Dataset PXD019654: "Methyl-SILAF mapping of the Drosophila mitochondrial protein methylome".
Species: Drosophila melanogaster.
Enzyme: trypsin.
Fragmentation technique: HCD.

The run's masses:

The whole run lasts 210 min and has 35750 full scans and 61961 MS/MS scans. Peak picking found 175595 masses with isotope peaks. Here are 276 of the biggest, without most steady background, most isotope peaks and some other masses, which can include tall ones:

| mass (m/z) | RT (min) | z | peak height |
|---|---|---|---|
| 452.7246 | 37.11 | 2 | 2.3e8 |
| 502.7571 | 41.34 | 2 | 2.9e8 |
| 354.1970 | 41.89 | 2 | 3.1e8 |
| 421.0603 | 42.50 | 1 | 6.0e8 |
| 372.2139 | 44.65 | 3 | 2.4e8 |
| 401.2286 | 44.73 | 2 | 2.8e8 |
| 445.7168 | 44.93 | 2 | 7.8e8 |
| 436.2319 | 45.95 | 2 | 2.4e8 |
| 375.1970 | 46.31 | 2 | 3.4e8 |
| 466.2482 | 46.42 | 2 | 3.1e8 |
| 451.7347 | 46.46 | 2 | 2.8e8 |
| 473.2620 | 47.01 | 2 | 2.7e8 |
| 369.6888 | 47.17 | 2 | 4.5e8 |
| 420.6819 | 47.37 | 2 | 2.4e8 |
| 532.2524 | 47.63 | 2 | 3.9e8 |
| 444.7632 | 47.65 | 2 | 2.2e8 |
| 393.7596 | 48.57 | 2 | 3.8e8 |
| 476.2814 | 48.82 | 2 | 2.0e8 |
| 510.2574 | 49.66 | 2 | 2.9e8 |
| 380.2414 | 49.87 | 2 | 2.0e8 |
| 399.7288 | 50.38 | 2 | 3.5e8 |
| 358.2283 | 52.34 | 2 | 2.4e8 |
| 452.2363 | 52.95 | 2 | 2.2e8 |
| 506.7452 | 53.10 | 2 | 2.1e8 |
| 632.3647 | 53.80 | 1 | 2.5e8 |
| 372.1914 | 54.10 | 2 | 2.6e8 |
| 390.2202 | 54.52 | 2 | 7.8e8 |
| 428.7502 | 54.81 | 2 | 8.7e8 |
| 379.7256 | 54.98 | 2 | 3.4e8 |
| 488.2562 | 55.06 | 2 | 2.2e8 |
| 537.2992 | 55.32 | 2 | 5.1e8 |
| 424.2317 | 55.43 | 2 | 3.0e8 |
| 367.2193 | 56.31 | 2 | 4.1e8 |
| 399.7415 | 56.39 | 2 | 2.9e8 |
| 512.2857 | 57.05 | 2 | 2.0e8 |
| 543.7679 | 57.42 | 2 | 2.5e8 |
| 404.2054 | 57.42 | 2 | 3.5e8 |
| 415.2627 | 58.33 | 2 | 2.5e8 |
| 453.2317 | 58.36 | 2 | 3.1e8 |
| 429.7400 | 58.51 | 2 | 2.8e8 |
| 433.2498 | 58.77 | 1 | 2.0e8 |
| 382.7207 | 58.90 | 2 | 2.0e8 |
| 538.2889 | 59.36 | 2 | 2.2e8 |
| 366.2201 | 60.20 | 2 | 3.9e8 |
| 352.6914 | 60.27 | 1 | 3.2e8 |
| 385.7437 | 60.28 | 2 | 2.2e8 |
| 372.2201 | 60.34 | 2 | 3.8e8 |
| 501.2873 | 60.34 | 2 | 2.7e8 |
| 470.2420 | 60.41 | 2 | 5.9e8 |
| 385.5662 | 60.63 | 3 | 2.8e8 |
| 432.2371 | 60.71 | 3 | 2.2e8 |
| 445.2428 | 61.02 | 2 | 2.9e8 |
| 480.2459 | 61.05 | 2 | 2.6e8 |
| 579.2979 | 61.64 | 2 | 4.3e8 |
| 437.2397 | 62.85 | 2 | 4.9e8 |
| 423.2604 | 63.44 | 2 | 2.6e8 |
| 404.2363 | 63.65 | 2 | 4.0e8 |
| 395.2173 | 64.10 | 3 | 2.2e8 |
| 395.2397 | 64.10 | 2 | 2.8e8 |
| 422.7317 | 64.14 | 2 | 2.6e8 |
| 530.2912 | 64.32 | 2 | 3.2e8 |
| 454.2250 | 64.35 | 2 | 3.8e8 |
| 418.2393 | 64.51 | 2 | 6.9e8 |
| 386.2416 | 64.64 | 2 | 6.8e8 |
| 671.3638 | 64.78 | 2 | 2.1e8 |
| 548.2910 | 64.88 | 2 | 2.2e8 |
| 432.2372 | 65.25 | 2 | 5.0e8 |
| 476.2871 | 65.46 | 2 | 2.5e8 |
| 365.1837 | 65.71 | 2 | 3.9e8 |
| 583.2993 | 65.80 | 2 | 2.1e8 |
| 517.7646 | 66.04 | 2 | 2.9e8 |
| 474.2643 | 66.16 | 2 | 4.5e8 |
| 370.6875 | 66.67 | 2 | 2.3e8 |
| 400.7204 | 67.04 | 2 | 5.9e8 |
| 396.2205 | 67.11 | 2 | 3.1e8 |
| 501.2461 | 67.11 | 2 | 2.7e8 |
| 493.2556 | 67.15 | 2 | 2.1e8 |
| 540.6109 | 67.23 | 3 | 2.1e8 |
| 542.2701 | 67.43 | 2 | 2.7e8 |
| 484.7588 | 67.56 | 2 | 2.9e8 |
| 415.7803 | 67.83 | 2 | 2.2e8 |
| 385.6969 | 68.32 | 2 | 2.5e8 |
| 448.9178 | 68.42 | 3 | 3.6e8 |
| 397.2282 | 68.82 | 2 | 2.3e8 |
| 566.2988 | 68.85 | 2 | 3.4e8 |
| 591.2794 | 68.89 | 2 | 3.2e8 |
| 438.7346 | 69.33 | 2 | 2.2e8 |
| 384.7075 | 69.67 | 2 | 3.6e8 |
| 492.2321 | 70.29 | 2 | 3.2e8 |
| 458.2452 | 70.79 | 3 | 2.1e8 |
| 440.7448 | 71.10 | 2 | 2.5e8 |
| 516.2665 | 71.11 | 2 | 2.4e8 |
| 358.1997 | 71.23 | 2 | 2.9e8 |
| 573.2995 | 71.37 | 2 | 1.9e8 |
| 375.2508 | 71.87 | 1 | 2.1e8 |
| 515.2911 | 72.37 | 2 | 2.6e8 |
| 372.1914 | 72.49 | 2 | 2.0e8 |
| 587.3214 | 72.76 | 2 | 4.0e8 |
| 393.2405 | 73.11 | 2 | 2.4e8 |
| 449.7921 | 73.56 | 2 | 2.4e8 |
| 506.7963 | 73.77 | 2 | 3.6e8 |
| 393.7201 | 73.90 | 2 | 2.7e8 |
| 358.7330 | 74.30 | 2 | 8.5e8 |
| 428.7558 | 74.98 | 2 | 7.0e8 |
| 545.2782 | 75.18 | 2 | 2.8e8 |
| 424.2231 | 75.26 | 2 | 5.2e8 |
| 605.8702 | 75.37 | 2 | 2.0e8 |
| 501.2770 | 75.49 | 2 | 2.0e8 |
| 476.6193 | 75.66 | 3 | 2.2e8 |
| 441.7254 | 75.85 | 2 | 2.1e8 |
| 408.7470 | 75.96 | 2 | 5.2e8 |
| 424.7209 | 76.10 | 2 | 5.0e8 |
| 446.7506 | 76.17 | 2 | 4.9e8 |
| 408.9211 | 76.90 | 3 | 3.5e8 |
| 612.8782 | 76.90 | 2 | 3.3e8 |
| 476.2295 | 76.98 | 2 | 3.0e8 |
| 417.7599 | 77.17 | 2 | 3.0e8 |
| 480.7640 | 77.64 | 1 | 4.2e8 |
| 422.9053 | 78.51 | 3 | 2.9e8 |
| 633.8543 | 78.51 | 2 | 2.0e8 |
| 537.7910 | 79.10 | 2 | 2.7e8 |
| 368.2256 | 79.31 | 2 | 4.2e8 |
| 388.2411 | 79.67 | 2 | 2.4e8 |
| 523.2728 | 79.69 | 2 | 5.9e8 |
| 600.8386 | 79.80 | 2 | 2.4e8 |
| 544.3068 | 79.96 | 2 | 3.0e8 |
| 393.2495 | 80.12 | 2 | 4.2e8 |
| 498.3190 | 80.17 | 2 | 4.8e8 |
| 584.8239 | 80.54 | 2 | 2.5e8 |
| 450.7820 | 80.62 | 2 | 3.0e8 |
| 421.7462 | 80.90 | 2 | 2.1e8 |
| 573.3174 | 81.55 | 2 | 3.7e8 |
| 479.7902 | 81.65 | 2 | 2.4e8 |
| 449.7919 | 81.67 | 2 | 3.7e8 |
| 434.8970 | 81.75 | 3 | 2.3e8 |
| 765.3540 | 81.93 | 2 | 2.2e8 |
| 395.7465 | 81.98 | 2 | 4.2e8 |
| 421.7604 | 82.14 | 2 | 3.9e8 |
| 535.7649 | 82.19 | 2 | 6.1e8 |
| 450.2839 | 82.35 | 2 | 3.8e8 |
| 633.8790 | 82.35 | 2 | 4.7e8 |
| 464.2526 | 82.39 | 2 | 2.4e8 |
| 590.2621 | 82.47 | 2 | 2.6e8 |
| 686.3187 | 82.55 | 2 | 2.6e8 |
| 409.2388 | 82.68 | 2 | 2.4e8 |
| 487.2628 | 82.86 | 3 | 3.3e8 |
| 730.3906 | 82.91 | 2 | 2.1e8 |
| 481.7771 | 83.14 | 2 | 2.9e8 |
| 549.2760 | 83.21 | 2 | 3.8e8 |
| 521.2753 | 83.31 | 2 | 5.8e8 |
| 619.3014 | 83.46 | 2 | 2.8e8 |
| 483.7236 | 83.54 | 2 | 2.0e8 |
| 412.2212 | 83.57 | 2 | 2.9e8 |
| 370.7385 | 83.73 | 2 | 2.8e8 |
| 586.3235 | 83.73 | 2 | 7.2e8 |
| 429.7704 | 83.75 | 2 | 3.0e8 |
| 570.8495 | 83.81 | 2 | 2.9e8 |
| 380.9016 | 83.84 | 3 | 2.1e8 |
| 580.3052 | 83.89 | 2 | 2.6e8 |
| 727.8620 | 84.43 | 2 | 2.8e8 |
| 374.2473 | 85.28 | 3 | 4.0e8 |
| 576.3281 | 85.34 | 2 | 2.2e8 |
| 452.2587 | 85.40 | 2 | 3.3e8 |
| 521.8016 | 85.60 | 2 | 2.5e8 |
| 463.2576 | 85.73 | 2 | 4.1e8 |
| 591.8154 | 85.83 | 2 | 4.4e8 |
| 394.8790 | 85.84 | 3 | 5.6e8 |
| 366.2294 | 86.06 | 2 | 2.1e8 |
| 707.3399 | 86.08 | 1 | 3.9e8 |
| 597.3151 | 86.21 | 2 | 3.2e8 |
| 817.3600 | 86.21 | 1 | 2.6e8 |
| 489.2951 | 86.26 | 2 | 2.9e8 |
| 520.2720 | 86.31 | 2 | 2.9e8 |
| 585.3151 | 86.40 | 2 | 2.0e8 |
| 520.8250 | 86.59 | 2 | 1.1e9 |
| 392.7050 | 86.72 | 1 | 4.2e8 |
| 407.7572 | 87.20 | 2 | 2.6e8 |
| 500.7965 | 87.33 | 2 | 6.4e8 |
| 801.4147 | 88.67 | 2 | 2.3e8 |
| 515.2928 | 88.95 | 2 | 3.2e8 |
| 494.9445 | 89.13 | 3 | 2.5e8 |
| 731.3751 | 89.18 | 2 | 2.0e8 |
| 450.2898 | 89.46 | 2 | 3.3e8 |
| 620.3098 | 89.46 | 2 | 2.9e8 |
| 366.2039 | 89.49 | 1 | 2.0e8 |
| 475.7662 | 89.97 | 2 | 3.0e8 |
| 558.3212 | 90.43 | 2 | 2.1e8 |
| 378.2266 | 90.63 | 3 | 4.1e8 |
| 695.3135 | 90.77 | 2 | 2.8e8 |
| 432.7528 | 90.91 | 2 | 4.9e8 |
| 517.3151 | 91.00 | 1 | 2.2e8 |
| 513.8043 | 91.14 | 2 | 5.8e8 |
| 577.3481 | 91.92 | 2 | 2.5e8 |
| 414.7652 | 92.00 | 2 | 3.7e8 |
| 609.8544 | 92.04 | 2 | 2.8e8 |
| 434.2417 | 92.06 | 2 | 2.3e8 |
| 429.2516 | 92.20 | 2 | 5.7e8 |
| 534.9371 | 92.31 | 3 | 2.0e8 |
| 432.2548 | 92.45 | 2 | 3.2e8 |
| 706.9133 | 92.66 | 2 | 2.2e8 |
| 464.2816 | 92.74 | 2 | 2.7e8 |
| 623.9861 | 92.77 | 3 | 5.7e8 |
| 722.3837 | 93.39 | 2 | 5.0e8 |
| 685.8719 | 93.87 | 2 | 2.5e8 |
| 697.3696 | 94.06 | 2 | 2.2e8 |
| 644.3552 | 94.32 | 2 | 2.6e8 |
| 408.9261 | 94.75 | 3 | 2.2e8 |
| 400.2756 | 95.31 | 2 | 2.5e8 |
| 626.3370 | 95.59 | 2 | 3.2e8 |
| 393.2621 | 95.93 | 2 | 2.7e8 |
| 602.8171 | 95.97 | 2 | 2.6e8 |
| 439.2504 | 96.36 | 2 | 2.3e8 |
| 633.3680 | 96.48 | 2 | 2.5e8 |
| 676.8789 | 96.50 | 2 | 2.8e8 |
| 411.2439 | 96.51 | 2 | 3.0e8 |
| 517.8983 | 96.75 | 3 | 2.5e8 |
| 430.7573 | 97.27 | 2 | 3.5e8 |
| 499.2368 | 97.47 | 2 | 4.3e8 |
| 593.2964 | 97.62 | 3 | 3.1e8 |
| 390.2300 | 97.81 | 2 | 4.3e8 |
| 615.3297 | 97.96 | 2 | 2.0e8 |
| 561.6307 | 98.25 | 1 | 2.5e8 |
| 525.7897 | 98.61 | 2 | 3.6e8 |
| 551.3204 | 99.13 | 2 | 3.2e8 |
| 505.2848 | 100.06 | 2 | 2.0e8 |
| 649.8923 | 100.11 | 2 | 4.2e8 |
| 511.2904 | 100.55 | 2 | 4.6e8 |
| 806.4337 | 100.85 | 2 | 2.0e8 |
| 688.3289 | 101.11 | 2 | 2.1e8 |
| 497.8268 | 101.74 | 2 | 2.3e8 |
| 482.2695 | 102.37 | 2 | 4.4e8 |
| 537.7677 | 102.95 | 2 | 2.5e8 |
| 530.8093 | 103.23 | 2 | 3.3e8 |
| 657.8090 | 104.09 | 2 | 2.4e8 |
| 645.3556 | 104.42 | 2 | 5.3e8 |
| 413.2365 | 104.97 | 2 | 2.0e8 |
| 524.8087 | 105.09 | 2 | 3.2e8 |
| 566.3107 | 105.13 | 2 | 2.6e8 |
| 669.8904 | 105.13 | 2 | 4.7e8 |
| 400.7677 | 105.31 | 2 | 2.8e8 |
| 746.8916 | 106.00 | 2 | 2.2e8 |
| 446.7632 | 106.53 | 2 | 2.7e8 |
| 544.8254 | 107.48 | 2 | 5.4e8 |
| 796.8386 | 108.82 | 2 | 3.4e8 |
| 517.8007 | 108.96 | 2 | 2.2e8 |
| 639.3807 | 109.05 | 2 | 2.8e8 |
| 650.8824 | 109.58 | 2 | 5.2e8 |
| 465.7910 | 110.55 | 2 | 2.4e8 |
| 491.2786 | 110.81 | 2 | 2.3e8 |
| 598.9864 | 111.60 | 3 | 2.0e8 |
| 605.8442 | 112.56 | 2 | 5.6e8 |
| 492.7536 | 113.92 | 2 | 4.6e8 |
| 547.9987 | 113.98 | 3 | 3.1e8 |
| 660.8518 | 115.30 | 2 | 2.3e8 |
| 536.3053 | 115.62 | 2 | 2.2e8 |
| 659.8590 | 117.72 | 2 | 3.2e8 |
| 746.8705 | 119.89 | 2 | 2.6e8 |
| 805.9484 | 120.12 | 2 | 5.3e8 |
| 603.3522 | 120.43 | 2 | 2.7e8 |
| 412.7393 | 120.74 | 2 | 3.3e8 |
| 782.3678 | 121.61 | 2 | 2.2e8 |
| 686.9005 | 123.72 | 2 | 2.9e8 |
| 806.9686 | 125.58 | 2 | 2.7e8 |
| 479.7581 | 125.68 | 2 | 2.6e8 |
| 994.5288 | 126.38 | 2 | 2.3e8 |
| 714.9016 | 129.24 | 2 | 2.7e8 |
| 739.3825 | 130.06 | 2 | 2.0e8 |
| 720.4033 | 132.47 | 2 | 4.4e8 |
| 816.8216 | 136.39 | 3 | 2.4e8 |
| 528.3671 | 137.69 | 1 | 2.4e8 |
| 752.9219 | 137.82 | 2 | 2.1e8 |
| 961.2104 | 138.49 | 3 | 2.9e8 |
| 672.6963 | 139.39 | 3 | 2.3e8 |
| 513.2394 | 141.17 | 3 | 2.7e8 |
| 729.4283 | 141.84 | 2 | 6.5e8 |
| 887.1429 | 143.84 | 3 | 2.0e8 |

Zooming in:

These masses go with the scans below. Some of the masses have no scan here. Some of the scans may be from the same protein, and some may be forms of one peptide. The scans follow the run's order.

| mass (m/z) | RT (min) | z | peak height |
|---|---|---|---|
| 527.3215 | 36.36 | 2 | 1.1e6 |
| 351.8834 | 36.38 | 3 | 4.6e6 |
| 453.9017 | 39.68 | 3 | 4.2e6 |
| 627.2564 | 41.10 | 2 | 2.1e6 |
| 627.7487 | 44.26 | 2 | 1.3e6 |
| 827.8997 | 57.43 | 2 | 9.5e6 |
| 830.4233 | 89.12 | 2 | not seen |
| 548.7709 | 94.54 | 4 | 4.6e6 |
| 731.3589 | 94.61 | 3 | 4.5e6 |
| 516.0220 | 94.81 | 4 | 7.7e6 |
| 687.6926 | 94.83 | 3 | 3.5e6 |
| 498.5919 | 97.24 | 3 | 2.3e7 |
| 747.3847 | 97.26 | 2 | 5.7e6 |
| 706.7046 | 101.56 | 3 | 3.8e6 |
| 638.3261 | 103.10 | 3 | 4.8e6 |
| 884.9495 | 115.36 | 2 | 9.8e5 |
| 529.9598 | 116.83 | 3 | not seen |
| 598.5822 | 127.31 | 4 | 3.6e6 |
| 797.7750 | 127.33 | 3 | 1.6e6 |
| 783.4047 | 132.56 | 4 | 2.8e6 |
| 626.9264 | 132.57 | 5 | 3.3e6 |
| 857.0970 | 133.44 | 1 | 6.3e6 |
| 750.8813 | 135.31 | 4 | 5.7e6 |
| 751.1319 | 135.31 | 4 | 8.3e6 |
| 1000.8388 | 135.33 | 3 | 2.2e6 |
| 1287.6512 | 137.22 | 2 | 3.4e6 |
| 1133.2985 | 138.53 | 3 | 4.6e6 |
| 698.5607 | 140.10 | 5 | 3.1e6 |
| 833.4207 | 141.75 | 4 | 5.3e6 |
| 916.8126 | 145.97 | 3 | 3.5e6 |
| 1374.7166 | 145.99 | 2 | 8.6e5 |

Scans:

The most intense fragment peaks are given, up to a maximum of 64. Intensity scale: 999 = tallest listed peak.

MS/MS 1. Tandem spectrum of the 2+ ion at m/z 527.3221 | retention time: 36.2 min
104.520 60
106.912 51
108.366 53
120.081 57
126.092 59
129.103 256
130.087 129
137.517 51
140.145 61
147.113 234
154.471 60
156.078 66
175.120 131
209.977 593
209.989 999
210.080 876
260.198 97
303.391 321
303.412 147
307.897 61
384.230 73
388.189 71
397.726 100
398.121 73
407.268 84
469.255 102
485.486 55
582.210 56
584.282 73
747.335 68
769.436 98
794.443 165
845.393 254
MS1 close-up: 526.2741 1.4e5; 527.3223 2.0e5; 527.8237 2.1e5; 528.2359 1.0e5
Fragment ions:
y1 +K	147.11
y2 +I	260.20
y3 +F	407.27
y6 +PQH	769.44
b6	794.44
b6++	397.73
y1-H2O	129.10
y1-NH3	130.09
imm. F	120.08
Sequence: KRPQHFIK
Match probability: 95%
Other possibilities: none in contention
From: Mitochondrial-processing peptidase subunit alpha (Mppa, Q7K3W2)

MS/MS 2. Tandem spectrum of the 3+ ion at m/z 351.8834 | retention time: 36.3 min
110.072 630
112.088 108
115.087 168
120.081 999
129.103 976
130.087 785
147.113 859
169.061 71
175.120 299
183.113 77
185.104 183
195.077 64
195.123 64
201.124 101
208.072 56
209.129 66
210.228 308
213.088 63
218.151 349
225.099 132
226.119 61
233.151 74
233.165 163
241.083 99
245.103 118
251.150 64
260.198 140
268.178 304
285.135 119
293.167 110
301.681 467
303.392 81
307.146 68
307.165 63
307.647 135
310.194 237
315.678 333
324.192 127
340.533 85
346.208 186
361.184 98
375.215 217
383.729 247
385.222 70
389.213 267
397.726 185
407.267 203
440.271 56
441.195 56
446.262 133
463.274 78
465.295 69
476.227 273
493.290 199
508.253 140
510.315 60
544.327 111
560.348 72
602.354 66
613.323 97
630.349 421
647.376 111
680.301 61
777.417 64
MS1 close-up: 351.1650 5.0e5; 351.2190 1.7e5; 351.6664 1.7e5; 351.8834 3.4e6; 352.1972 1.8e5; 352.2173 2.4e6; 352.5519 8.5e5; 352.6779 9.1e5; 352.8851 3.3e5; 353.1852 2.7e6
The same neutral mass as scan 1, at another charge and at about the same time. Recurring here: scan 1's b6++, y1, y2 and y3.
Fragment ions:
y1 +K	147.11
y2 +I	260.20
y3 +F	407.27
y4 +H	544.33
y6++ +PQ	385.22
y7++ +R	463.27
b4	510.32
b5 +H	647.38
b5++	324.19
b6++ +F	397.73
y1-H2O	129.10
y1-NH3	130.09
b2-NH3	268.18
b4-NH3	493.29
b5-NH3	630.35
b5-NH3++	315.68
b6-NH3	777.42
b6-NH3++	389.21
precursor-NH3+++	346.21
PQ internal	226.12
HF internal	285.14
imm. H	110.07
imm. R-NH3	112.09
imm. F	120.08
Sequence: KRPQHFIK
Match probability: 99%
Other possibilities: none in contention
From: Mitochondrial-processing peptidase subunit alpha (Mppa, Q7K3W2)

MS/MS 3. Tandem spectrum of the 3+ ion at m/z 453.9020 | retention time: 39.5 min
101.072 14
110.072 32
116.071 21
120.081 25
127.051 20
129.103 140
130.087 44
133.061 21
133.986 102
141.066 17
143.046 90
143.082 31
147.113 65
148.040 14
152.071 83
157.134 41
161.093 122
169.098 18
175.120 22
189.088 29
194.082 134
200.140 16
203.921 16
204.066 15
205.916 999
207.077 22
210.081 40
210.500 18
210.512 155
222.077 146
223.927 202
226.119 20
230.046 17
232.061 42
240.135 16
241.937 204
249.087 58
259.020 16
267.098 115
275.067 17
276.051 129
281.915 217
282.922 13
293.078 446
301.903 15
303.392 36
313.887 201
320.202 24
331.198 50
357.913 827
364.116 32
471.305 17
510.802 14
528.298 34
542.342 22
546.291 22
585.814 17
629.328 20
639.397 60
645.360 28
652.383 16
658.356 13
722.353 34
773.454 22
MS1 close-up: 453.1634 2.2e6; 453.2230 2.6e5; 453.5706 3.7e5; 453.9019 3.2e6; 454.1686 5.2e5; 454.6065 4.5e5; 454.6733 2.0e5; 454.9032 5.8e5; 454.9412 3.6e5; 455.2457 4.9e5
Fragment ions:
y1 +K	147.11
y3 +PS	331.20
y5 +NT	546.29
y6 +V	645.36
y7 +K	773.45
y10++ +GPQ	528.30
y11++ +D	585.81
y12++ +S	629.33
b2 +TS	189.09
y1-H2O	129.10
y1-NH3	130.09
a2	161.09
imm. Q	101.07
Sequence: TSDGPQKVNTPSK at M+1
Match probability: 90%
Other possibilities: none in contention
From: Mitochondrial-processing peptidase subunit alpha (Mppa, Q7K3W2)

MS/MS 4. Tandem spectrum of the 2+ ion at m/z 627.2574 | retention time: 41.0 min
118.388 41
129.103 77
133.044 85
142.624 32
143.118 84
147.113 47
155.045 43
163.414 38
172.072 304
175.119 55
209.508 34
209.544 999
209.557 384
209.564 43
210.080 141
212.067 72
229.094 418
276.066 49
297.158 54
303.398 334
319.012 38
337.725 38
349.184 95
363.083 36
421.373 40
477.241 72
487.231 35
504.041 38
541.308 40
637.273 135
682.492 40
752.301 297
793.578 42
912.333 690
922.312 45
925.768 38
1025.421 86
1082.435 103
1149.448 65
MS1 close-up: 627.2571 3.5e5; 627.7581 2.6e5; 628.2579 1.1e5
Fragment ions:
y1 +R	175.12
y3 +SS	349.18
y4 +Q	477.24
y5 +C[Carbamidomethyl]	637.27
y6 +D	752.30
y7 +C[Carbamidomethyl]	912.33
y8 +I	1025.42
y9 +G	1082.44
b2 +NG	172.07
b3 +G	229.09
b2-NH3	155.05
b3-NH3	212.07
C[Carbamidomethyl]D internal	276.07
imm. C(cam)	133.04
Sequence: NGGIC[Carbamidomethyl]DC[Carbamidomethyl]QSSR
Match probability: 99%
Other possibilities: none in contention
From: Mitochondrial-processing peptidase subunit alpha (Mppa, Q7K3W2)

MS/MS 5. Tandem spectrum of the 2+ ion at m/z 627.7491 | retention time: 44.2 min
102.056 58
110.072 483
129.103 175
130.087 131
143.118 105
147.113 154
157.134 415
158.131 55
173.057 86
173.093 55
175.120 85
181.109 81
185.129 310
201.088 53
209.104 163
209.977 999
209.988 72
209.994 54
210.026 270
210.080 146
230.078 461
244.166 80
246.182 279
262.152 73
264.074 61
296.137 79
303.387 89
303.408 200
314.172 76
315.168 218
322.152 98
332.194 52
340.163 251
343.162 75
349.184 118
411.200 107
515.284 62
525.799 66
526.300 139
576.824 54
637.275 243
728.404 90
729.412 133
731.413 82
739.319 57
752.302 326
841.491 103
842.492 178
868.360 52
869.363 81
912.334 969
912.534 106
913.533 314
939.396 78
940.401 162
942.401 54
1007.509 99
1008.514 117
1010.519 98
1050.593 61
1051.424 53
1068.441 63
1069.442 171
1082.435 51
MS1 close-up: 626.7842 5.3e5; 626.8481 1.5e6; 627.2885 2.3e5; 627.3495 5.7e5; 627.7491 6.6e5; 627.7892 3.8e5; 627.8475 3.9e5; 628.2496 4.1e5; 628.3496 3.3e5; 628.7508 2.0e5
Against scan 4, the neutral mass is about 0.98 Da heavier. Shared peaks include scan 4's y1, y3, y5, y6, y7 and y9. Moved by the same mass: that scan's b2 to 173.06, b3 to 230.08.
Fragment ions:
y1 +R	175.12
y2 +S	262.15
y3 +S	349.18
y5 +C[Carbamidomethyl]Q	637.28
y6 +D	752.30
y7 +C[Carbamidomethyl]	912.33
y9 +GI	1082.44
b2 +N[Deamidated]G	173.06
b3 +G	230.08
b4 +I	343.16
a4	315.17
Sequence: N[Deamidated]GGIC[Carbamidomethyl]DC[Carbamidomethyl]QSSR
Match probability: 98%
Other possibilities: none in contention
From: Mitochondrial-processing peptidase subunit alpha (Mppa, Q7K3W2)

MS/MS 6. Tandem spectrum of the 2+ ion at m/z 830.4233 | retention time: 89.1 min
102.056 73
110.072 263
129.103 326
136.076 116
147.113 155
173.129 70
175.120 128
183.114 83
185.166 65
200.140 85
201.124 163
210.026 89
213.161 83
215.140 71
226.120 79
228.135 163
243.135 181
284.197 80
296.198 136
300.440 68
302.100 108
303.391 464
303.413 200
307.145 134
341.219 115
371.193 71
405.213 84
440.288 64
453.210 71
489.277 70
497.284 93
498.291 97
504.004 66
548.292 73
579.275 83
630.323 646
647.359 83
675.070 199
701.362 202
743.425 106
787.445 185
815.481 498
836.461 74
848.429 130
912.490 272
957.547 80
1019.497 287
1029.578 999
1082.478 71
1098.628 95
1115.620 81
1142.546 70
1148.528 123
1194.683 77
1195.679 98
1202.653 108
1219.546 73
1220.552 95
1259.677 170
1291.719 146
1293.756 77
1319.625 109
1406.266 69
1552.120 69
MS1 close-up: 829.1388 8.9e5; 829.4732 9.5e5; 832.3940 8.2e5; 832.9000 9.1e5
Fragment ions:
y1 +R	175.12
y5	489.28
y8 +GQI	787.45
y10 +GI	957.55
y12 +GT	1115.62
y13 +S	1202.65
y14 +G	1259.68
b3 +GDE	302.10
imm. E	102.06
Sequence: GDEVGSGTGIGQITGGVR
Match probability: 90%
Other possibilities: none in contention
From: Mitochondrial-processing peptidase subunit alpha (Mppa, Q7K3W2)

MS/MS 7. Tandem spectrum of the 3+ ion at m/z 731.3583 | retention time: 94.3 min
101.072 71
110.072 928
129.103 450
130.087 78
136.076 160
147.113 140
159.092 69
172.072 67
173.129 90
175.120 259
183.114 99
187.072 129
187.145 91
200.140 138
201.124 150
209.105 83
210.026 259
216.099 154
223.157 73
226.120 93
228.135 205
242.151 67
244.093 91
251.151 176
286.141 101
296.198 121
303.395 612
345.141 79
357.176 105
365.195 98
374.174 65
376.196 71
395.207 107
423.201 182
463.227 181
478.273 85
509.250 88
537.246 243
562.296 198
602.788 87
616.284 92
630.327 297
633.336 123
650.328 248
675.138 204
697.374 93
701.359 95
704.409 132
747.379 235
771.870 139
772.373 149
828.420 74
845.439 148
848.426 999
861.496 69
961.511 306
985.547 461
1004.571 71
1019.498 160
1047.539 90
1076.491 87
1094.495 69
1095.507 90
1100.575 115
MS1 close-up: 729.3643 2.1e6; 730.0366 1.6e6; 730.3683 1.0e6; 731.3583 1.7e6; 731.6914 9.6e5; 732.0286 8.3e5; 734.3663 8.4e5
Fragment ions:
y1 +R	175.12
y4 +GSG	376.20
y5 +S	463.23
y6 +V	562.30
y7 +A	633.34
y9 +TN	848.43
y10 +I	961.51
y15++	771.87
y16++ +L	828.42
b3 +GDI	286.14
b4 +H	423.20
b5 +N	537.25
b6 +L	650.33
b7 +P	747.38
b10 +EMS	1094.50
b11++ +H	616.28
b10-H2O	1076.49
a4	395.21
a5	509.25
NL-CO internal	200.14
TN internal	216.10
IH-CO internal	223.16
NL internal	228.14
IH internal	251.15
IHN internal	365.20
imm. H	110.07
y15++ isotope	772.37
b10 isotope	1095.51
Sequence: GDIHNLPEMSHITNAVSGSGR
Match probability: 99%
Other possibilities: none in contention
From: Mitochondrial-processing peptidase subunit alpha (Mppa, Q7K3W2)

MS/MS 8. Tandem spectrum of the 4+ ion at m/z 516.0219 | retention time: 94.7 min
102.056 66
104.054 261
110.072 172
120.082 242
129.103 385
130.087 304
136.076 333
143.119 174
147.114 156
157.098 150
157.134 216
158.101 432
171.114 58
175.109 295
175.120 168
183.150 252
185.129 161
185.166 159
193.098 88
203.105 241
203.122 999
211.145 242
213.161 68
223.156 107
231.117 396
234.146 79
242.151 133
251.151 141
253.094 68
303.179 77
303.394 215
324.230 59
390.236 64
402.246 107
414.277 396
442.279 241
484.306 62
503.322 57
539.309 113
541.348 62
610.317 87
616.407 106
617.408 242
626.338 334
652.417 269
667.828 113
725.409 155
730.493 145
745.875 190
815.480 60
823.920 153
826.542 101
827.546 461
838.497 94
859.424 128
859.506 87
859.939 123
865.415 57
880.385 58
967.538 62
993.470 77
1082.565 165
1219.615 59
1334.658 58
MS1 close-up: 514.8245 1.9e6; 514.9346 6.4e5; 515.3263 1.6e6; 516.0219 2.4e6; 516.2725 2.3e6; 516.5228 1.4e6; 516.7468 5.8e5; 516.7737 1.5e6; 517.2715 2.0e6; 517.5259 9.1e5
Fragment ions:
y1 +R	175.12
y2 +Q	303.18
y3 +V	402.25
y4 +H	539.31
y5 +S	626.34
y6 +V	725.41
y7 +L	838.50
y8 +E	967.54
y9 +D	1082.57
y10 +H	1219.62
y10++	610.32
y11 +D	1334.66
y11++	667.83
y13++ +GV	745.88
y15++ +GV	823.92
b2 +MV	231.12
a2	203.12
IAG internal	242.15
imm. E	102.06
imm. M	104.05
imm. H	110.07
Sequence: MVIAGVGVDHDELVSHVQR
Match probability: 99%
Other possibilities: none in contention
From: Mitochondrial-processing peptidase subunit alpha (Mppa, Q7K3W2)
Likely also present: TTPLLIGSVK [z=2] - y1 147.11, b2 203.11, y4 390.24, y5 503.32, y6 616.41, y8 826.54

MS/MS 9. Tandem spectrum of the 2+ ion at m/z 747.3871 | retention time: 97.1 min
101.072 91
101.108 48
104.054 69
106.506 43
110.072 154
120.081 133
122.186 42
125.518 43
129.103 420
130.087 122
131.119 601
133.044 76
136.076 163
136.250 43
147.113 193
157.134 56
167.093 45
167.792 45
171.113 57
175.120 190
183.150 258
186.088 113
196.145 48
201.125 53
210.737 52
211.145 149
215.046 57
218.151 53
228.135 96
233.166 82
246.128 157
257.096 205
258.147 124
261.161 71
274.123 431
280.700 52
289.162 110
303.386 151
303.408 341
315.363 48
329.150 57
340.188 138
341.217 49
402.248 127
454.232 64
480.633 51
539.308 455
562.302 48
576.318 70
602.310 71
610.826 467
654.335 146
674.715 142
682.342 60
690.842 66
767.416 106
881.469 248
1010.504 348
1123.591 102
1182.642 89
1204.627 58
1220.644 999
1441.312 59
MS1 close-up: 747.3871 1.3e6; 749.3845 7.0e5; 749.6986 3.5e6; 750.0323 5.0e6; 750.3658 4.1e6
Fragment ions:
y1 +R	175.12
y2 +N	289.16
y3 +I	402.25
y4 +H	539.31
y5 +D	654.34
y6 +L	767.42
y7 +N	881.47
y8 +E	1010.50
y9 +L	1123.59
y9++	562.30
y10 +P	1220.64
y10++	610.83
y11++ +C[Carbamidomethyl]	690.84
b2 +LC[Carbamidomethyl]	274.12
y10-NH3++	602.31
a2	246.13
PL-CO internal	183.15
PL internal	211.15
NL internal	228.14
PLE internal	340.19
PLEN internal	454.23
PLENLD internal	682.34
imm. H	110.07
imm. C(cam)	133.04
Sequence: LC[Carbamidomethyl]PLENLDHINR
Match probability: 99%
Other possibilities: none in contention
From: Mitochondrial-processing peptidase subunit alpha (Mppa, Q7K3W2)

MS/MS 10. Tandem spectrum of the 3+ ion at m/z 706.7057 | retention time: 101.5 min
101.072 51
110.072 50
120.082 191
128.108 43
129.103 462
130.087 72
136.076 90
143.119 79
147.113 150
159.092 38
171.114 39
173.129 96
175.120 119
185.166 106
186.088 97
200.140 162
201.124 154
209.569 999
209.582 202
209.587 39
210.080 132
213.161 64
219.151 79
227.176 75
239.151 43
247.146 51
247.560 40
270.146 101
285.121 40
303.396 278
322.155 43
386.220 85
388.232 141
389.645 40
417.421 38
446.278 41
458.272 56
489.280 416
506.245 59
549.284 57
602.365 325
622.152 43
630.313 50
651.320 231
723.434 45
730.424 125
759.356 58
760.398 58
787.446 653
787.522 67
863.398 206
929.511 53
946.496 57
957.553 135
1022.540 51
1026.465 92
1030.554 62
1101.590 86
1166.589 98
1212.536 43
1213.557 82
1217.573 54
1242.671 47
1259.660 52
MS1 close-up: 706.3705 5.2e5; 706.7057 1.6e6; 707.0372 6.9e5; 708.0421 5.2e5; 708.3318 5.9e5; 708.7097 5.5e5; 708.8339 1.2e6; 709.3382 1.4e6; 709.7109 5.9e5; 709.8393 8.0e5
Fragment ions:
y1 +R	175.12
y4 +GGV	388.23
y5 +T	489.28
y6 +I	602.37
y7 +Q	730.42
y8 +G	787.45
y10 +GI	957.55
b2 +VT	201.12
b7	630.31
b8 +E	759.36
b14	1217.57
b3-H2O	270.15
a2	173.13
imm. Q	101.07
Sequence: VTSLGGDEVGSGTGIGQITGGVR at M+1
Match probability: 99%
Other possibilities: none in contention
From: Mitochondrial-processing peptidase subunit alpha (Mppa, Q7K3W2)

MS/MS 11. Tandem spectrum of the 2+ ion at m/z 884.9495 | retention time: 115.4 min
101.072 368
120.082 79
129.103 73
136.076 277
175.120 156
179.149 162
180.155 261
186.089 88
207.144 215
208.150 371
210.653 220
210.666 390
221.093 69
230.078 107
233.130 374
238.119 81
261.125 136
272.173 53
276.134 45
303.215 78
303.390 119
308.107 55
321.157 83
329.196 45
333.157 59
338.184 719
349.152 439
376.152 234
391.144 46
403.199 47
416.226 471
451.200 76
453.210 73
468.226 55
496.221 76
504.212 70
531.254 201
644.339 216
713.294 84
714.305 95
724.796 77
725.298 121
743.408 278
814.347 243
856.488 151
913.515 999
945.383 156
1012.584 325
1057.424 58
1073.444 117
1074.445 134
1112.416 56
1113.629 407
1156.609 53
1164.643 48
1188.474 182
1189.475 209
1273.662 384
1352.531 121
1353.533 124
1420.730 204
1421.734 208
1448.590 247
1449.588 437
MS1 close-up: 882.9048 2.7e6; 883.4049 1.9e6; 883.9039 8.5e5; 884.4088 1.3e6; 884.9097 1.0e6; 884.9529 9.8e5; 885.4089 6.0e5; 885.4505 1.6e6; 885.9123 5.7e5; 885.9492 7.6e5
Fragment ions:
y1 +R	175.12
y2 +P	272.17
y3 +G	329.20
y4 +S	416.23
y5 +D	531.25
y6 +I	644.34
y7 +V	743.41
y8 +L	856.49
y9 +G	913.52
y10 +V	1012.58
y11 +T	1113.63
y12 +C[Carbamidomethyl]	1273.66
y13 +F	1420.73
b2 +YG	221.09
b3 +Q	349.15
b4 +F	496.22
a3	321.16
a4	468.23
GQ internal	186.09
QF internal	276.13
FC[Carbamidomethyl] internal	308.11
GQF internal	333.16
imm. Q	101.07
imm. F	120.08
imm. Y	136.08
y13 isotope	1421.73
Sequence: YGQFC[Carbamidomethyl]TVGLVIDSGPR
Match probability: 90%
Other possibilities: none in contention
From: Mitochondrial-processing peptidase subunit alpha (Mppa, Q7K3W2)

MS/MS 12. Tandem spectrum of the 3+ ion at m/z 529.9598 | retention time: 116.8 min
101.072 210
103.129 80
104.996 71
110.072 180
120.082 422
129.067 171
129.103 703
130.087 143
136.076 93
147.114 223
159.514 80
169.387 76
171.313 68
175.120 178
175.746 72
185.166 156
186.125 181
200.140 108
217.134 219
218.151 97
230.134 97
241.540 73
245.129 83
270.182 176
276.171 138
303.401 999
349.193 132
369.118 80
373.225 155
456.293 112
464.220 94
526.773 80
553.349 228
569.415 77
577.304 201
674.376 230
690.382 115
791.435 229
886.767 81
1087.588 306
Fragment ions:
y1 +K	147.11
y2 +A	218.15
y3 +M	349.19
y4 +D	464.22
y5 +L	577.30
y6 +L	690.38
y7 +T	791.44
y10 +PAQ	1087.59
b2 +GA	129.07
y1-H2O	129.10
y1-NH3	130.09
y2-H2O	200.14
a2	101.07
PFK internal	373.23
imm. F	120.08
Sequence: GAPFKPAQTLLDMAK
Match probability: 99%
Other possibilities: none in contention
From: Trifunctional enzyme subunit alpha, mitochondrial (Mtpalpha, Q9V397)

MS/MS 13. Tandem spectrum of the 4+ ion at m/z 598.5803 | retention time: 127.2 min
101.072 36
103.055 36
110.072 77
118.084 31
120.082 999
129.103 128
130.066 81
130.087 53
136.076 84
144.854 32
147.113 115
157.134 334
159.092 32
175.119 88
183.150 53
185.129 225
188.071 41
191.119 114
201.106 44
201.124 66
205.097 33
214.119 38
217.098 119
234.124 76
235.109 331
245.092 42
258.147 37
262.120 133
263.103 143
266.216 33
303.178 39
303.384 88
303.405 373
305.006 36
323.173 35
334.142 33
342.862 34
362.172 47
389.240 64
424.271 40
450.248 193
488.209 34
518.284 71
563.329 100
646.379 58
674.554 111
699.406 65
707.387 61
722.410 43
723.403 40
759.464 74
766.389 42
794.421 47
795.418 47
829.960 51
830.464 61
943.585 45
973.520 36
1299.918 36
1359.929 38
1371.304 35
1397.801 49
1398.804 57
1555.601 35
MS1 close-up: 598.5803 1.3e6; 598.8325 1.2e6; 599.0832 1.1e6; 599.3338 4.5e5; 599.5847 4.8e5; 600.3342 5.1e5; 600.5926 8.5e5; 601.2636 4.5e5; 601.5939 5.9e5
Fragment ions:
y1 +K	147.11
y3 +LE	389.24
y4 +E	518.28
y5 +K	646.38
y6 +L	759.46
y8 +AI	943.59
y12	1397.80
y12++	699.41
y14++ +NF	829.96
b2 +LA	185.13
y1-H2O	129.10
y1-NH3	130.09
y2-H2O	258.15
a2	157.13
TV internal	201.12
VN internal	214.12
FN-CO internal	234.12
FN internal	262.12
imm. F	120.08
y14++ isotope	830.46
y12 isotope	1398.80
Sequence: LAFNSTVNFPNKDAILKELEK
Match probability: 99%
Other possibilities: none in contention
From: Mitochondrial-processing peptidase subunit alpha (Mppa, Q7K3W2)

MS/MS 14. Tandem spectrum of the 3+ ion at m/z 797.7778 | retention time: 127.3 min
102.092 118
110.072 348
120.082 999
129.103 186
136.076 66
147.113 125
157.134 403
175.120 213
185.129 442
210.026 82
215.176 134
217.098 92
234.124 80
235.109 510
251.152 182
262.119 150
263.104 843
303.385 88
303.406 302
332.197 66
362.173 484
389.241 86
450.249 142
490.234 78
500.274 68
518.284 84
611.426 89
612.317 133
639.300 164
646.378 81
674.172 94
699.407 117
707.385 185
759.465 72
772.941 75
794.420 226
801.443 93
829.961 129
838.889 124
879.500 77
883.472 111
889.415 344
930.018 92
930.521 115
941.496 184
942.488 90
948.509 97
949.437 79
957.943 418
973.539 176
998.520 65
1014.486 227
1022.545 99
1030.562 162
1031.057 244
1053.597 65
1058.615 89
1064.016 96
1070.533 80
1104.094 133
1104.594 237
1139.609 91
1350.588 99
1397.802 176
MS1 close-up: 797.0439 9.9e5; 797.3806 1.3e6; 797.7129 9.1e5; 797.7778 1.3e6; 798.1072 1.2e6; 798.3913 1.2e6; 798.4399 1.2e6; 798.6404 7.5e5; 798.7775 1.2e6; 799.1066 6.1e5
Same neutral mass as scan 13, at another charge and at about the same time. The peaks in common include scan 13's y1, y3, y4, y5, y6, y12, y12++ and y14++.
Fragment ions:
y1 +K	147.11
y3 +LE	389.24
y4 +E	518.28
y5 +K	646.38
y6 +L	759.47
y9 +DAI	1058.62
y12 +PNK	1397.80
y12++	699.41
y13++ +F	772.94
y14++ +N	829.96
y15++ +V	879.50
y16++ +T	930.02
y17++ +S	973.54
y18++ +N	1030.56
y19++ +F	1104.09
y20++ +A	1139.61
b2 +LA	185.13
b3 +F	332.20
y1-H2O	129.10
y4-H2O	500.27
a2	157.13
imm. F	120.08
y16++ isotope	930.52
y18++ isotope	1031.06
y19++ isotope	1104.59
Sequence: LAFNSTVNFPNKDAILKELEK
Match probability: 90%
Other possibilities: none in contention
From: Mitochondrial-processing peptidase subunit alpha (Mppa, Q7K3W2)

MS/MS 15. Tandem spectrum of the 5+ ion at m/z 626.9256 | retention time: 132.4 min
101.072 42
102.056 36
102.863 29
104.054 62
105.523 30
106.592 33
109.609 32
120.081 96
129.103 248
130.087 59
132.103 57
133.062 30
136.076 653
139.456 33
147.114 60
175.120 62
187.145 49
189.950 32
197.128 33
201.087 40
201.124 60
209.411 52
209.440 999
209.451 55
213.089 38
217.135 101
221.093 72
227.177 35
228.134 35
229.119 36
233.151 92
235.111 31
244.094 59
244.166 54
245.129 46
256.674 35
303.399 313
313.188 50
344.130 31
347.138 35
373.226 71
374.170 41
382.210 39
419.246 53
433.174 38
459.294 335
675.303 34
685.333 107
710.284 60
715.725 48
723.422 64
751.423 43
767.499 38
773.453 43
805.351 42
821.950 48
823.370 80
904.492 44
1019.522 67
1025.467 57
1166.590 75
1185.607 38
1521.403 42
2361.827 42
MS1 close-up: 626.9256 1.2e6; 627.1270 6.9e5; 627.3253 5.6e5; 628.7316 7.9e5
Fragment ions:
y1 +K	147.11
y4 +PSK	459.29
y7 +AKD	773.45
y8 +M	904.49
y9 +D	1019.52
y15++	821.95
b3 +MQS	347.14
b6 +YAE	710.28
b7 +L	823.37
y1-H2O	129.10
y1-NH3	130.09
b7-H2O	805.35
PSK internal	313.19
PFK internal	373.23
imm. Q	101.07
imm. E	102.06
imm. M	104.05
imm. F	120.08
imm. Y	136.08
Sequence: MQSYAELYGAPFKPAQTLLDMAKDPSKK at M+2
Match probability: 90%
Other possibilities: none in contention
From: Trifunctional enzyme subunit alpha, mitochondrial (Mtpalpha, Q9V397)

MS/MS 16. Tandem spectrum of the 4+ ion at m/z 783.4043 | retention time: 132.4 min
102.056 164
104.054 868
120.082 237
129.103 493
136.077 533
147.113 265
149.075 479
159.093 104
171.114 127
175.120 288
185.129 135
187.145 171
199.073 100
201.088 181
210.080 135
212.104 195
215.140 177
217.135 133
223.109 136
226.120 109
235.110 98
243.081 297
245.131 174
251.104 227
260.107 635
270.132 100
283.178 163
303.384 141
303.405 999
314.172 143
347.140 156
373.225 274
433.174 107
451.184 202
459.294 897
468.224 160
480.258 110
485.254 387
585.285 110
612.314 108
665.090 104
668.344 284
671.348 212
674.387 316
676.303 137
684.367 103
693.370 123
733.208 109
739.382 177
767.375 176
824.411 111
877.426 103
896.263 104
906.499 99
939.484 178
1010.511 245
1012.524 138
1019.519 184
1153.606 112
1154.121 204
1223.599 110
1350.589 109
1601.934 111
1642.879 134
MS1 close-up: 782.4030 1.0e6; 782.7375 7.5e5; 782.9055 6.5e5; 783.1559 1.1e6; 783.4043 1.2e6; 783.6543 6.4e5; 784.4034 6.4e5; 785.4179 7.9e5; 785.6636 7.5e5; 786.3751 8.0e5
Fragment ions:
y1 +K	147.11
y4 +PSK	459.29
y9	1019.52
y15	1642.88
b2 +MQ	260.11
b3 +S	347.14
y1-H2O	129.10
b2-NH3	243.08
GAP internal	226.12
AEL internal	314.17
PFK internal	373.23
SYAE internal	451.18
imm. E	102.06
imm. M	104.05
imm. F	120.08
imm. Y	136.08
Sequence: MQSYAELYGAPFKPAQTLLDMAKDPSKK at M+2
Match probability: 90%
Other possibilities: none in contention
From: Trifunctional enzyme subunit alpha, mitochondrial (Mtpalpha, Q9V397)

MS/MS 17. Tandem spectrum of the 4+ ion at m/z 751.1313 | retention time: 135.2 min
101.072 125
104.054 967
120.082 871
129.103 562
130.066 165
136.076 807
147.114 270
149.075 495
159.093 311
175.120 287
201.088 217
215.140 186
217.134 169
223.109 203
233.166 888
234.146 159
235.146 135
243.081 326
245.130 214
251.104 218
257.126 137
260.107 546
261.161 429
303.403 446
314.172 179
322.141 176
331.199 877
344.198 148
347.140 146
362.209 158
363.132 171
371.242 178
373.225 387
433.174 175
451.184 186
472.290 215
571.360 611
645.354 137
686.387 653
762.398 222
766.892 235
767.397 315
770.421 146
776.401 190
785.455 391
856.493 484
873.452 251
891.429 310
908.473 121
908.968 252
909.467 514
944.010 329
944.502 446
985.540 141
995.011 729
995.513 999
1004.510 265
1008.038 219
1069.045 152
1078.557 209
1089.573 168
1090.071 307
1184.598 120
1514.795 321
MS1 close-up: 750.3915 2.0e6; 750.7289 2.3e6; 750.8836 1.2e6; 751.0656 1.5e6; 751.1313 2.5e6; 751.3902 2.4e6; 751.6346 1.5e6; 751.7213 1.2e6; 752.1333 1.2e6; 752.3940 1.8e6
Fragment ions:
y1 +K	147.11
y2 +S	234.15
y3 +P	331.20
y6 +AKD	645.35
y7 +M	776.40
y8 +D	891.43
y9 +L	1004.51
y14	1514.80
y17++ +PFK	944.01
y19++ +GA	1008.04
y20++ +Y	1089.57
b2 +MQ	260.11
b3 +S	347.14
y1-H2O	129.10
y3-NH3	314.17
b2-NH3	243.08
SYA internal	322.14
PFK internal	373.23
SYAE internal	451.18
imm. Q	101.07
imm. M	104.05
imm. F	120.08
imm. Y	136.08
y20++ isotope	1090.07
Sequence: MQSYAELYGAPFKPAQTLLDMAKDPSK at M+1
Match probability: 99%
Other possibilities: none in contention
From: Trifunctional enzyme subunit alpha, mitochondrial (Mtpalpha, Q9V397)

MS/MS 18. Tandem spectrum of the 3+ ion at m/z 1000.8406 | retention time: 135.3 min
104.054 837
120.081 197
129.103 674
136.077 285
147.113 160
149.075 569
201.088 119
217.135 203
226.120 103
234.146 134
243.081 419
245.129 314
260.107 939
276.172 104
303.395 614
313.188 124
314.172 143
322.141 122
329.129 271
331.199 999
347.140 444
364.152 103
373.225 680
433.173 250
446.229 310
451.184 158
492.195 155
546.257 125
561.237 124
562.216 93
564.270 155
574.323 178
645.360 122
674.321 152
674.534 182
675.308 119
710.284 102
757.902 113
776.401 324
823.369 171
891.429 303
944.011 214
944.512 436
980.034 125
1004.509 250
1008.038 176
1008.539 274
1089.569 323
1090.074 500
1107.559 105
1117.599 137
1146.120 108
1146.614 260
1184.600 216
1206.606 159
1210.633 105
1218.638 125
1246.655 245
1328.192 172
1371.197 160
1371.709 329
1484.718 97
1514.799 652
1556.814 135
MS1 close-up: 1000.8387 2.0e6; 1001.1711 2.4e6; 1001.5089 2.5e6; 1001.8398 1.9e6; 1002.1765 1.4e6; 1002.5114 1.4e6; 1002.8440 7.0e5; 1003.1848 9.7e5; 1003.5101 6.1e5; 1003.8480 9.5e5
Fragment ions:
y1 +K	147.11
y2 +S	234.15
y3 +P	331.20
y4 +D	446.23
y5 +K	574.32
y6 +A	645.36
y7 +M	776.40
y8 +D	891.43
y9 +L	1004.51
y10 +L	1117.60
y11 +T	1218.64
y14 +PAQ	1514.80
y14++	757.90
y17++ +PFK	944.01
y19++ +GA	1008.04
y20++ +Y	1089.57
y21++ +L	1146.12
y22++ +E	1210.63
y25++ +SYA	1371.20
b2 +MQ	260.11
b3 +S	347.14
b6 +YAE	710.28
b7 +L	823.37
y1-H2O	129.10
y3-H2O	313.19
y3-NH3	314.17
b2-NH3	243.08
b3-H2O	329.13
b4-H2O	492.20
AE internal	201.09
PF-CO internal	217.14
GAP internal	226.12
PF internal	245.13
FK internal	276.17
SYA internal	322.14
YAE internal	364.15
PFK internal	373.23
SYAE internal	451.18
imm. M	104.05
imm. F	120.08
imm. Y	136.08
y17++ isotope	944.51
y19++ isotope	1008.54
y20++ isotope	1090.07
y21++ isotope	1146.61
y25++ isotope	1371.71
Sequence: MQSYAELYGAPFKPAQTLLDMAKDPSK
Match probability: 99%
Other possibilities: none in contention
From: Trifunctional enzyme subunit alpha, mitochondrial (Mtpalpha, Q9V397)

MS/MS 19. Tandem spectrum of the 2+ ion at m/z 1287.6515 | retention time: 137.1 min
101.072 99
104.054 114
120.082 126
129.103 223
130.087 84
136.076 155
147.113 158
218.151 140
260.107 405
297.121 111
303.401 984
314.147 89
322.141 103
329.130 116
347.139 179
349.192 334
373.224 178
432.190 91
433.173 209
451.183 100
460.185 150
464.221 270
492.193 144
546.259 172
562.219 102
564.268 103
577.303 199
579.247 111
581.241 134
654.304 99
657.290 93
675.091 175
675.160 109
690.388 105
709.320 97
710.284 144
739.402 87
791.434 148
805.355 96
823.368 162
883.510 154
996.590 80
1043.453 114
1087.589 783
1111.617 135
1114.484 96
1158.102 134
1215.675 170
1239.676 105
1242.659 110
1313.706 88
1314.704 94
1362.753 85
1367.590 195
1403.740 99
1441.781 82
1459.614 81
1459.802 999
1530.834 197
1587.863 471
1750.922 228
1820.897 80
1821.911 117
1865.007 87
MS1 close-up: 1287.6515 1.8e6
Fragment ions:
y1 +K	147.11
y2 +A	218.15
y3 +M	349.19
y4 +D	464.22
y5 +L	577.30
y6 +L	690.39
y7 +T	791.43
y10 +PAQ	1087.59
y11 +K	1215.68
y12 +F	1362.75
y13 +P	1459.80
y14 +A	1530.83
y15 +G	1587.86
y16 +Y	1750.92
b2 +MQ	260.11
b3 +S	347.14
b5 +YA	581.24
b6 +E	710.28
b7 +L	823.37
b9 +YG	1043.45
b10 +A	1114.48
y1-H2O	129.10
y1-NH3	130.09
y13-H2O	1441.78
b3-H2O	329.13
b4-H2O	492.19
b7-H2O	805.36
SYA internal	322.14
PFK internal	373.22
SYAE internal	451.18
imm. Q	101.07
imm. M	104.05
imm. F	120.08
imm. Y	136.08
Sequence: MQSYAELYGAPFKPAQTLLDMAK at M+1
Match probability: 99%
Other possibilities: none in contention
From: Trifunctional enzyme subunit alpha, mitochondrial (Mtpalpha, Q9V397)

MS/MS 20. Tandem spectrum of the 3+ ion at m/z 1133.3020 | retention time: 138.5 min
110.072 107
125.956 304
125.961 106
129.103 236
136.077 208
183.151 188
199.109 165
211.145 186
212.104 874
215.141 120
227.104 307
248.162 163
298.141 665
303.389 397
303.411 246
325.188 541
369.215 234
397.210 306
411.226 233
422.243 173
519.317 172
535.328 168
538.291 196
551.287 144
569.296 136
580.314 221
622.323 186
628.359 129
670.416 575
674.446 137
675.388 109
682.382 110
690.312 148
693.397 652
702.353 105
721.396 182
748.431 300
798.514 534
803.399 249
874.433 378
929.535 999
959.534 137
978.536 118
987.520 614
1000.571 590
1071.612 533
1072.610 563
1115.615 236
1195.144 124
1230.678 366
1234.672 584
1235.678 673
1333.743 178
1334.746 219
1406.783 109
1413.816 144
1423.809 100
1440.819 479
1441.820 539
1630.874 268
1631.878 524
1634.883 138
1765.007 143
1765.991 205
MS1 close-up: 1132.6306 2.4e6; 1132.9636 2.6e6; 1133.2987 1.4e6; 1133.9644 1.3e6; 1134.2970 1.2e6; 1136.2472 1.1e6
Fragment ions:
y2 +TK	248.16
y5 +SAI	519.32
y9	929.54
y11 +AA	1071.61
y12 +Y	1234.67
y13 +V	1333.74
y16 +PEA	1630.87
b5	580.31
b6 +L	693.40
b11	1230.68
b13 +PL	1440.82
b16 +PNL	1765.01
y1-H2O	129.10
b6-H2O	675.39
b15-NH3	1634.88
a2	215.14
PEA internal	298.14
LPN internal	325.19
PEAV internal	397.21
LPEA internal	411.23
PLPN internal	422.24
PLPNL internal	535.33
PPLTE internal	538.29
PNLPE internal	551.29
PLAESA internal	569.30
PNLPEA internal	622.32
imm. H	110.07
imm. Y	136.08
y11 isotope	1072.61
y12 isotope	1235.68
y13 isotope	1334.75
b13 isotope	1441.82
y16 isotope	1631.88
Sequence: EIVTHLPPLTEPLPNLPEAVYAAPLAESAITK at M+3
Match probability: 85%
Other possibilities: EIVTHLPPLTEPLPN[Deamidated]LPEAVYAAPLAESAITK at M+2, probability 5%
The 1 Da shift has two readings: isotope or deamidation.
From: Mitochondrial-processing peptidase subunit alpha (Mppa, Q7K3W2)

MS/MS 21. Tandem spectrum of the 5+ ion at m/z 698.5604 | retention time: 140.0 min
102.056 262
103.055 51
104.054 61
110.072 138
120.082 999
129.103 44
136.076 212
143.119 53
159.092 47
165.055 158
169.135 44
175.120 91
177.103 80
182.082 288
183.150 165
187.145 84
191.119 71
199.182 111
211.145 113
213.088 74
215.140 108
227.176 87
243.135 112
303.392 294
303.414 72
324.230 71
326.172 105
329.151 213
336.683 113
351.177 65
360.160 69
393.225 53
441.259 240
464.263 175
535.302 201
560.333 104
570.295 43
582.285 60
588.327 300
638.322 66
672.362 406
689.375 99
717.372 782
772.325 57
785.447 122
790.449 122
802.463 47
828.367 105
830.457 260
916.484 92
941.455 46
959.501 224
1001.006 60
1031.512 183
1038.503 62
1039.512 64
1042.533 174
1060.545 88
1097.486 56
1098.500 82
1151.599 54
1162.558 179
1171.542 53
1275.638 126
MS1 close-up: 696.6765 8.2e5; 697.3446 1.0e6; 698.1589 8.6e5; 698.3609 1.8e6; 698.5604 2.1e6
Fragment ions:
y1 +R	175.12
y3 +AF	393.23
y4 +A	464.26
y5 +A	535.30
y6 +H	672.36
y6++	336.68
y7 +I	785.45
y8 +M	916.48
y9 +D	1031.51
y10 +M	1162.56
y11 +L	1275.64
y11++	638.32
b4	441.26
b5 +F	588.33
b6 +E	717.37
b7 +L	830.46
b8 +E	959.50
b9 +T	1060.55
b17++	1001.01
b9-H2O	1042.53
a5	560.33
a6	689.38
a7	802.46
PI-CO internal	183.15
TL-CO internal	187.15
IL-CO internal	199.18
PI internal	211.15
TL internal	215.14
IL internal	227.18
EL internal	243.14
PIL internal	324.23
HAAA internal	351.18
LMD internal	360.16
PILMD internal	570.30
imm. E	102.06
imm. M	104.05
imm. H	110.07
imm. F	120.08
Sequence: RAVNFELETLGMRPEQEPILMDMIHAAAFR at M+3
Match probability: 99%
Other possibilities: none in contention
From: Mitochondrial-processing peptidase subunit alpha (Mppa, Q7K3W2)

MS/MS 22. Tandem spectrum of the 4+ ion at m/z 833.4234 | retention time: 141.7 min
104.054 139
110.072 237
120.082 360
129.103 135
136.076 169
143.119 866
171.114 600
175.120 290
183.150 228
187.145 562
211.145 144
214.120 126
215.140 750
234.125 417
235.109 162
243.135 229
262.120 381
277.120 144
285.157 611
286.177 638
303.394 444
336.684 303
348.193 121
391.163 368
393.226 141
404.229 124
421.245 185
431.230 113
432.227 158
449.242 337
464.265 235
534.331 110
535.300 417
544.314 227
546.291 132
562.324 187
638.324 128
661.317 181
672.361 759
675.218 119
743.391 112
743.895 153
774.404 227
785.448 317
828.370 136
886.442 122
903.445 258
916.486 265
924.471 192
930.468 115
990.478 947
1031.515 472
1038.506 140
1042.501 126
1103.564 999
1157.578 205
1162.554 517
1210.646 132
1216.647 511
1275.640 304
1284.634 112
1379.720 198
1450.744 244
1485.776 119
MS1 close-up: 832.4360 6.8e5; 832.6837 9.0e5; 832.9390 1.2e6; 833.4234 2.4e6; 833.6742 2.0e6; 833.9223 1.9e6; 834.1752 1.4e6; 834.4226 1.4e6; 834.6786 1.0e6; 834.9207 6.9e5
Fragment ions:
y1 +R	175.12
y3 +AF	393.23
y4 +A	464.27
y5 +A	535.30
y6 +H	672.36
y6++	336.68
y7 +I	785.45
y8 +M	916.49
y9 +D	1031.52
y10 +M	1162.55
y11 +L	1275.64
y11++	638.32
y13 +PI	1485.78
y13++	743.39
b2 +AV	171.11
b3 +N	285.16
b4 +F	432.23
b8-H2O	886.44
a2	143.12
a4	404.23
AAA internal	214.12
NFE internal	391.16
imm. M	104.05
imm. H	110.07
imm. F	120.08
y13++ isotope	743.90
Sequence: AVNFELETLGMRPEQEPILMDMIHAAAFR at M+1
Match probability: 95%
Other possibilities: none in contention
From: Mitochondrial-processing peptidase subunit alpha (Mppa, Q7K3W2)

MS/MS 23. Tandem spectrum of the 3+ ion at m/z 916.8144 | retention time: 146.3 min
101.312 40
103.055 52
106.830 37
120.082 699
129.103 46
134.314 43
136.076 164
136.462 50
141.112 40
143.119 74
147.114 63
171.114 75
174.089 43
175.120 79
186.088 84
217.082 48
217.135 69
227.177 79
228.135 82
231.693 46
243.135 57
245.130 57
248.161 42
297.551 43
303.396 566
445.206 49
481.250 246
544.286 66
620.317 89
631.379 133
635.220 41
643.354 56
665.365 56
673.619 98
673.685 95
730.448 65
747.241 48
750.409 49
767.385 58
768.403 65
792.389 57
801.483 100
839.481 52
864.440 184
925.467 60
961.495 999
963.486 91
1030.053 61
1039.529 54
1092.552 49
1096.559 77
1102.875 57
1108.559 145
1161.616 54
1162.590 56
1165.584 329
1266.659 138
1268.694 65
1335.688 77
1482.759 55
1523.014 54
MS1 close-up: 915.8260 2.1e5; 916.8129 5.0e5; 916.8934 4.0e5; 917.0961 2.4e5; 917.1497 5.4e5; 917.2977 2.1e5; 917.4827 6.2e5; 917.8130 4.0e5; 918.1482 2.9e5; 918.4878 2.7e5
Fragment ions:
y1 +R	175.12
y6	620.32
y7 +F	767.39
y8 +P	864.44
y9 +P	961.50
y9++	481.25
y10 +F	1108.56
y11 +G	1165.58
y13 +GL	1335.69
y14 +F	1482.76
b2 +IL	227.18
b10	1039.53
b11 +G	1096.56
b13 +AV	1266.66
b7-H2O	750.41
AV-CO internal	143.12
AV internal	171.11
FP-CO internal	217.14
VGA internal	228.14
LE internal	243.14
FP internal	245.13
imm. F	120.08
Sequence: ILDSPLEGDVGAVFGLGFPPFSGGPFR
Match probability: 99%
Other possibilities: none in contention
From: Trifunctional enzyme subunit alpha, mitochondrial (Mtpalpha, Q9V397)

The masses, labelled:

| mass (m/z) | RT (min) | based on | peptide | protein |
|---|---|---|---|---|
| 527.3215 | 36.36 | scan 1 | KRPQHFIK | Mppa |
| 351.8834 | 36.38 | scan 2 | KRPQHFIK | Mppa |
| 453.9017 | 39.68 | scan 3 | TSDGPQKVNTPSK at M+1 | Mppa |
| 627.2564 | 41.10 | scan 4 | NGGIC[Carbamidomethyl]DC[Carbamidomethyl]QSSR | Mppa |
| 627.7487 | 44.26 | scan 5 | N[Deamidated]GGIC[Carbamidomethyl]DC[Carbamidomethyl]QSSR | Mppa |
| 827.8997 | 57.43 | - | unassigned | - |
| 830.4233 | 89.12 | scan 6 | GDEVGSGTGIGQITGGVR | Mppa |
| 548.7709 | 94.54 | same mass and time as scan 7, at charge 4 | GDIHNLPEMSHITNAVSGSGR | Mppa |
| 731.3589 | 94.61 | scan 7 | GDIHNLPEMSHITNAVSGSGR | Mppa |
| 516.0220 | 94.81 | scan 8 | MVIAGVGVDHDELVSHVQR | Mppa |
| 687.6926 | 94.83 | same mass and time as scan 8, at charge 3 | MVIAGVGVDHDELVSHVQR | Mppa |
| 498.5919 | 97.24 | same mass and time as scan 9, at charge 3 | LC[Carbamidomethyl]PLENLDHINR | Mppa |
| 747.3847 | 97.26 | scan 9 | LC[Carbamidomethyl]PLENLDHINR | Mppa |
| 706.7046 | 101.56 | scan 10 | VTSLGGDEVGSGTGIGQITGGVR at M+1 | Mppa |
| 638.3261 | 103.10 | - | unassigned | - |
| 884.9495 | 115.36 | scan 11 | YGQFC[Carbamidomethyl]TVGLVIDSGPR | Mppa |
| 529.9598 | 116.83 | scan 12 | GAPFKPAQTLLDMAK | Mtpalpha |
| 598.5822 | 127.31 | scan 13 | LAFNSTVNFPNKDAILKELEK | Mppa |
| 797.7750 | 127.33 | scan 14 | LAFNSTVNFPNKDAILKELEK | Mppa |
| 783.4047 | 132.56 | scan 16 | MQSYAELYGAPFKPAQTLLDMAKDPSKK at M+2 | Mtpalpha |
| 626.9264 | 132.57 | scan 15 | MQSYAELYGAPFKPAQTLLDMAKDPSKK at M+2 | Mtpalpha |
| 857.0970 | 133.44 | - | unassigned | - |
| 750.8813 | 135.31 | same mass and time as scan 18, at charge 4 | MQSYAELYGAPFKPAQTLLDMAKDPSK | Mtpalpha |
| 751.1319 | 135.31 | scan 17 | MQSYAELYGAPFKPAQTLLDMAKDPSK at M+1 | Mtpalpha |
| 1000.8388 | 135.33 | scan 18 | MQSYAELYGAPFKPAQTLLDMAKDPSK | Mtpalpha |
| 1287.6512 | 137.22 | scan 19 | MQSYAELYGAPFKPAQTLLDMAK at M+1 | Mtpalpha |
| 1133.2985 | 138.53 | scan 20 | EIVTHLPPLTEPLPNLPEAVYAAPLAESAITK at M+3 | Mppa |
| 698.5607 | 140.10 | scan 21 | RAVNFELETLGMRPEQEPILMDMIHAAAFR at M+3 | Mppa |
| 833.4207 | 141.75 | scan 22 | AVNFELETLGMRPEQEPILMDMIHAAAFR at M+1 | Mppa |
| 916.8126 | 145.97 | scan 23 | ILDSPLEGDVGAVFGLGFPPFSGGPFR | Mtpalpha |
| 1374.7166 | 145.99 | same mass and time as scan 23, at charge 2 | ILDSPLEGDVGAVFGLGFPPFSGGPFR | Mtpalpha |

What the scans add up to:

- Scans 1, 2, 3, 4, 5, 6, 7, 8, 9, 10, 11, 13, 14, 20, 21 and 22: 13 peptides of Mitochondrial-processing peptidase subunit alpha (Mppa, Q7K3W2). These scans cover residues 28-95, 111-126, 142-173, 213-242, 251-262, 278-296, 490-497 and 525-545 of its 556 residues.
- Scans 12, 15, 16, 17, 18, 19 and 23: 5 peptides of Trifunctional enzyme subunit alpha, mitochondrial (Mtpalpha, Q9V397). These scans cover residues 706-732 and 746-773 of its 783 residues.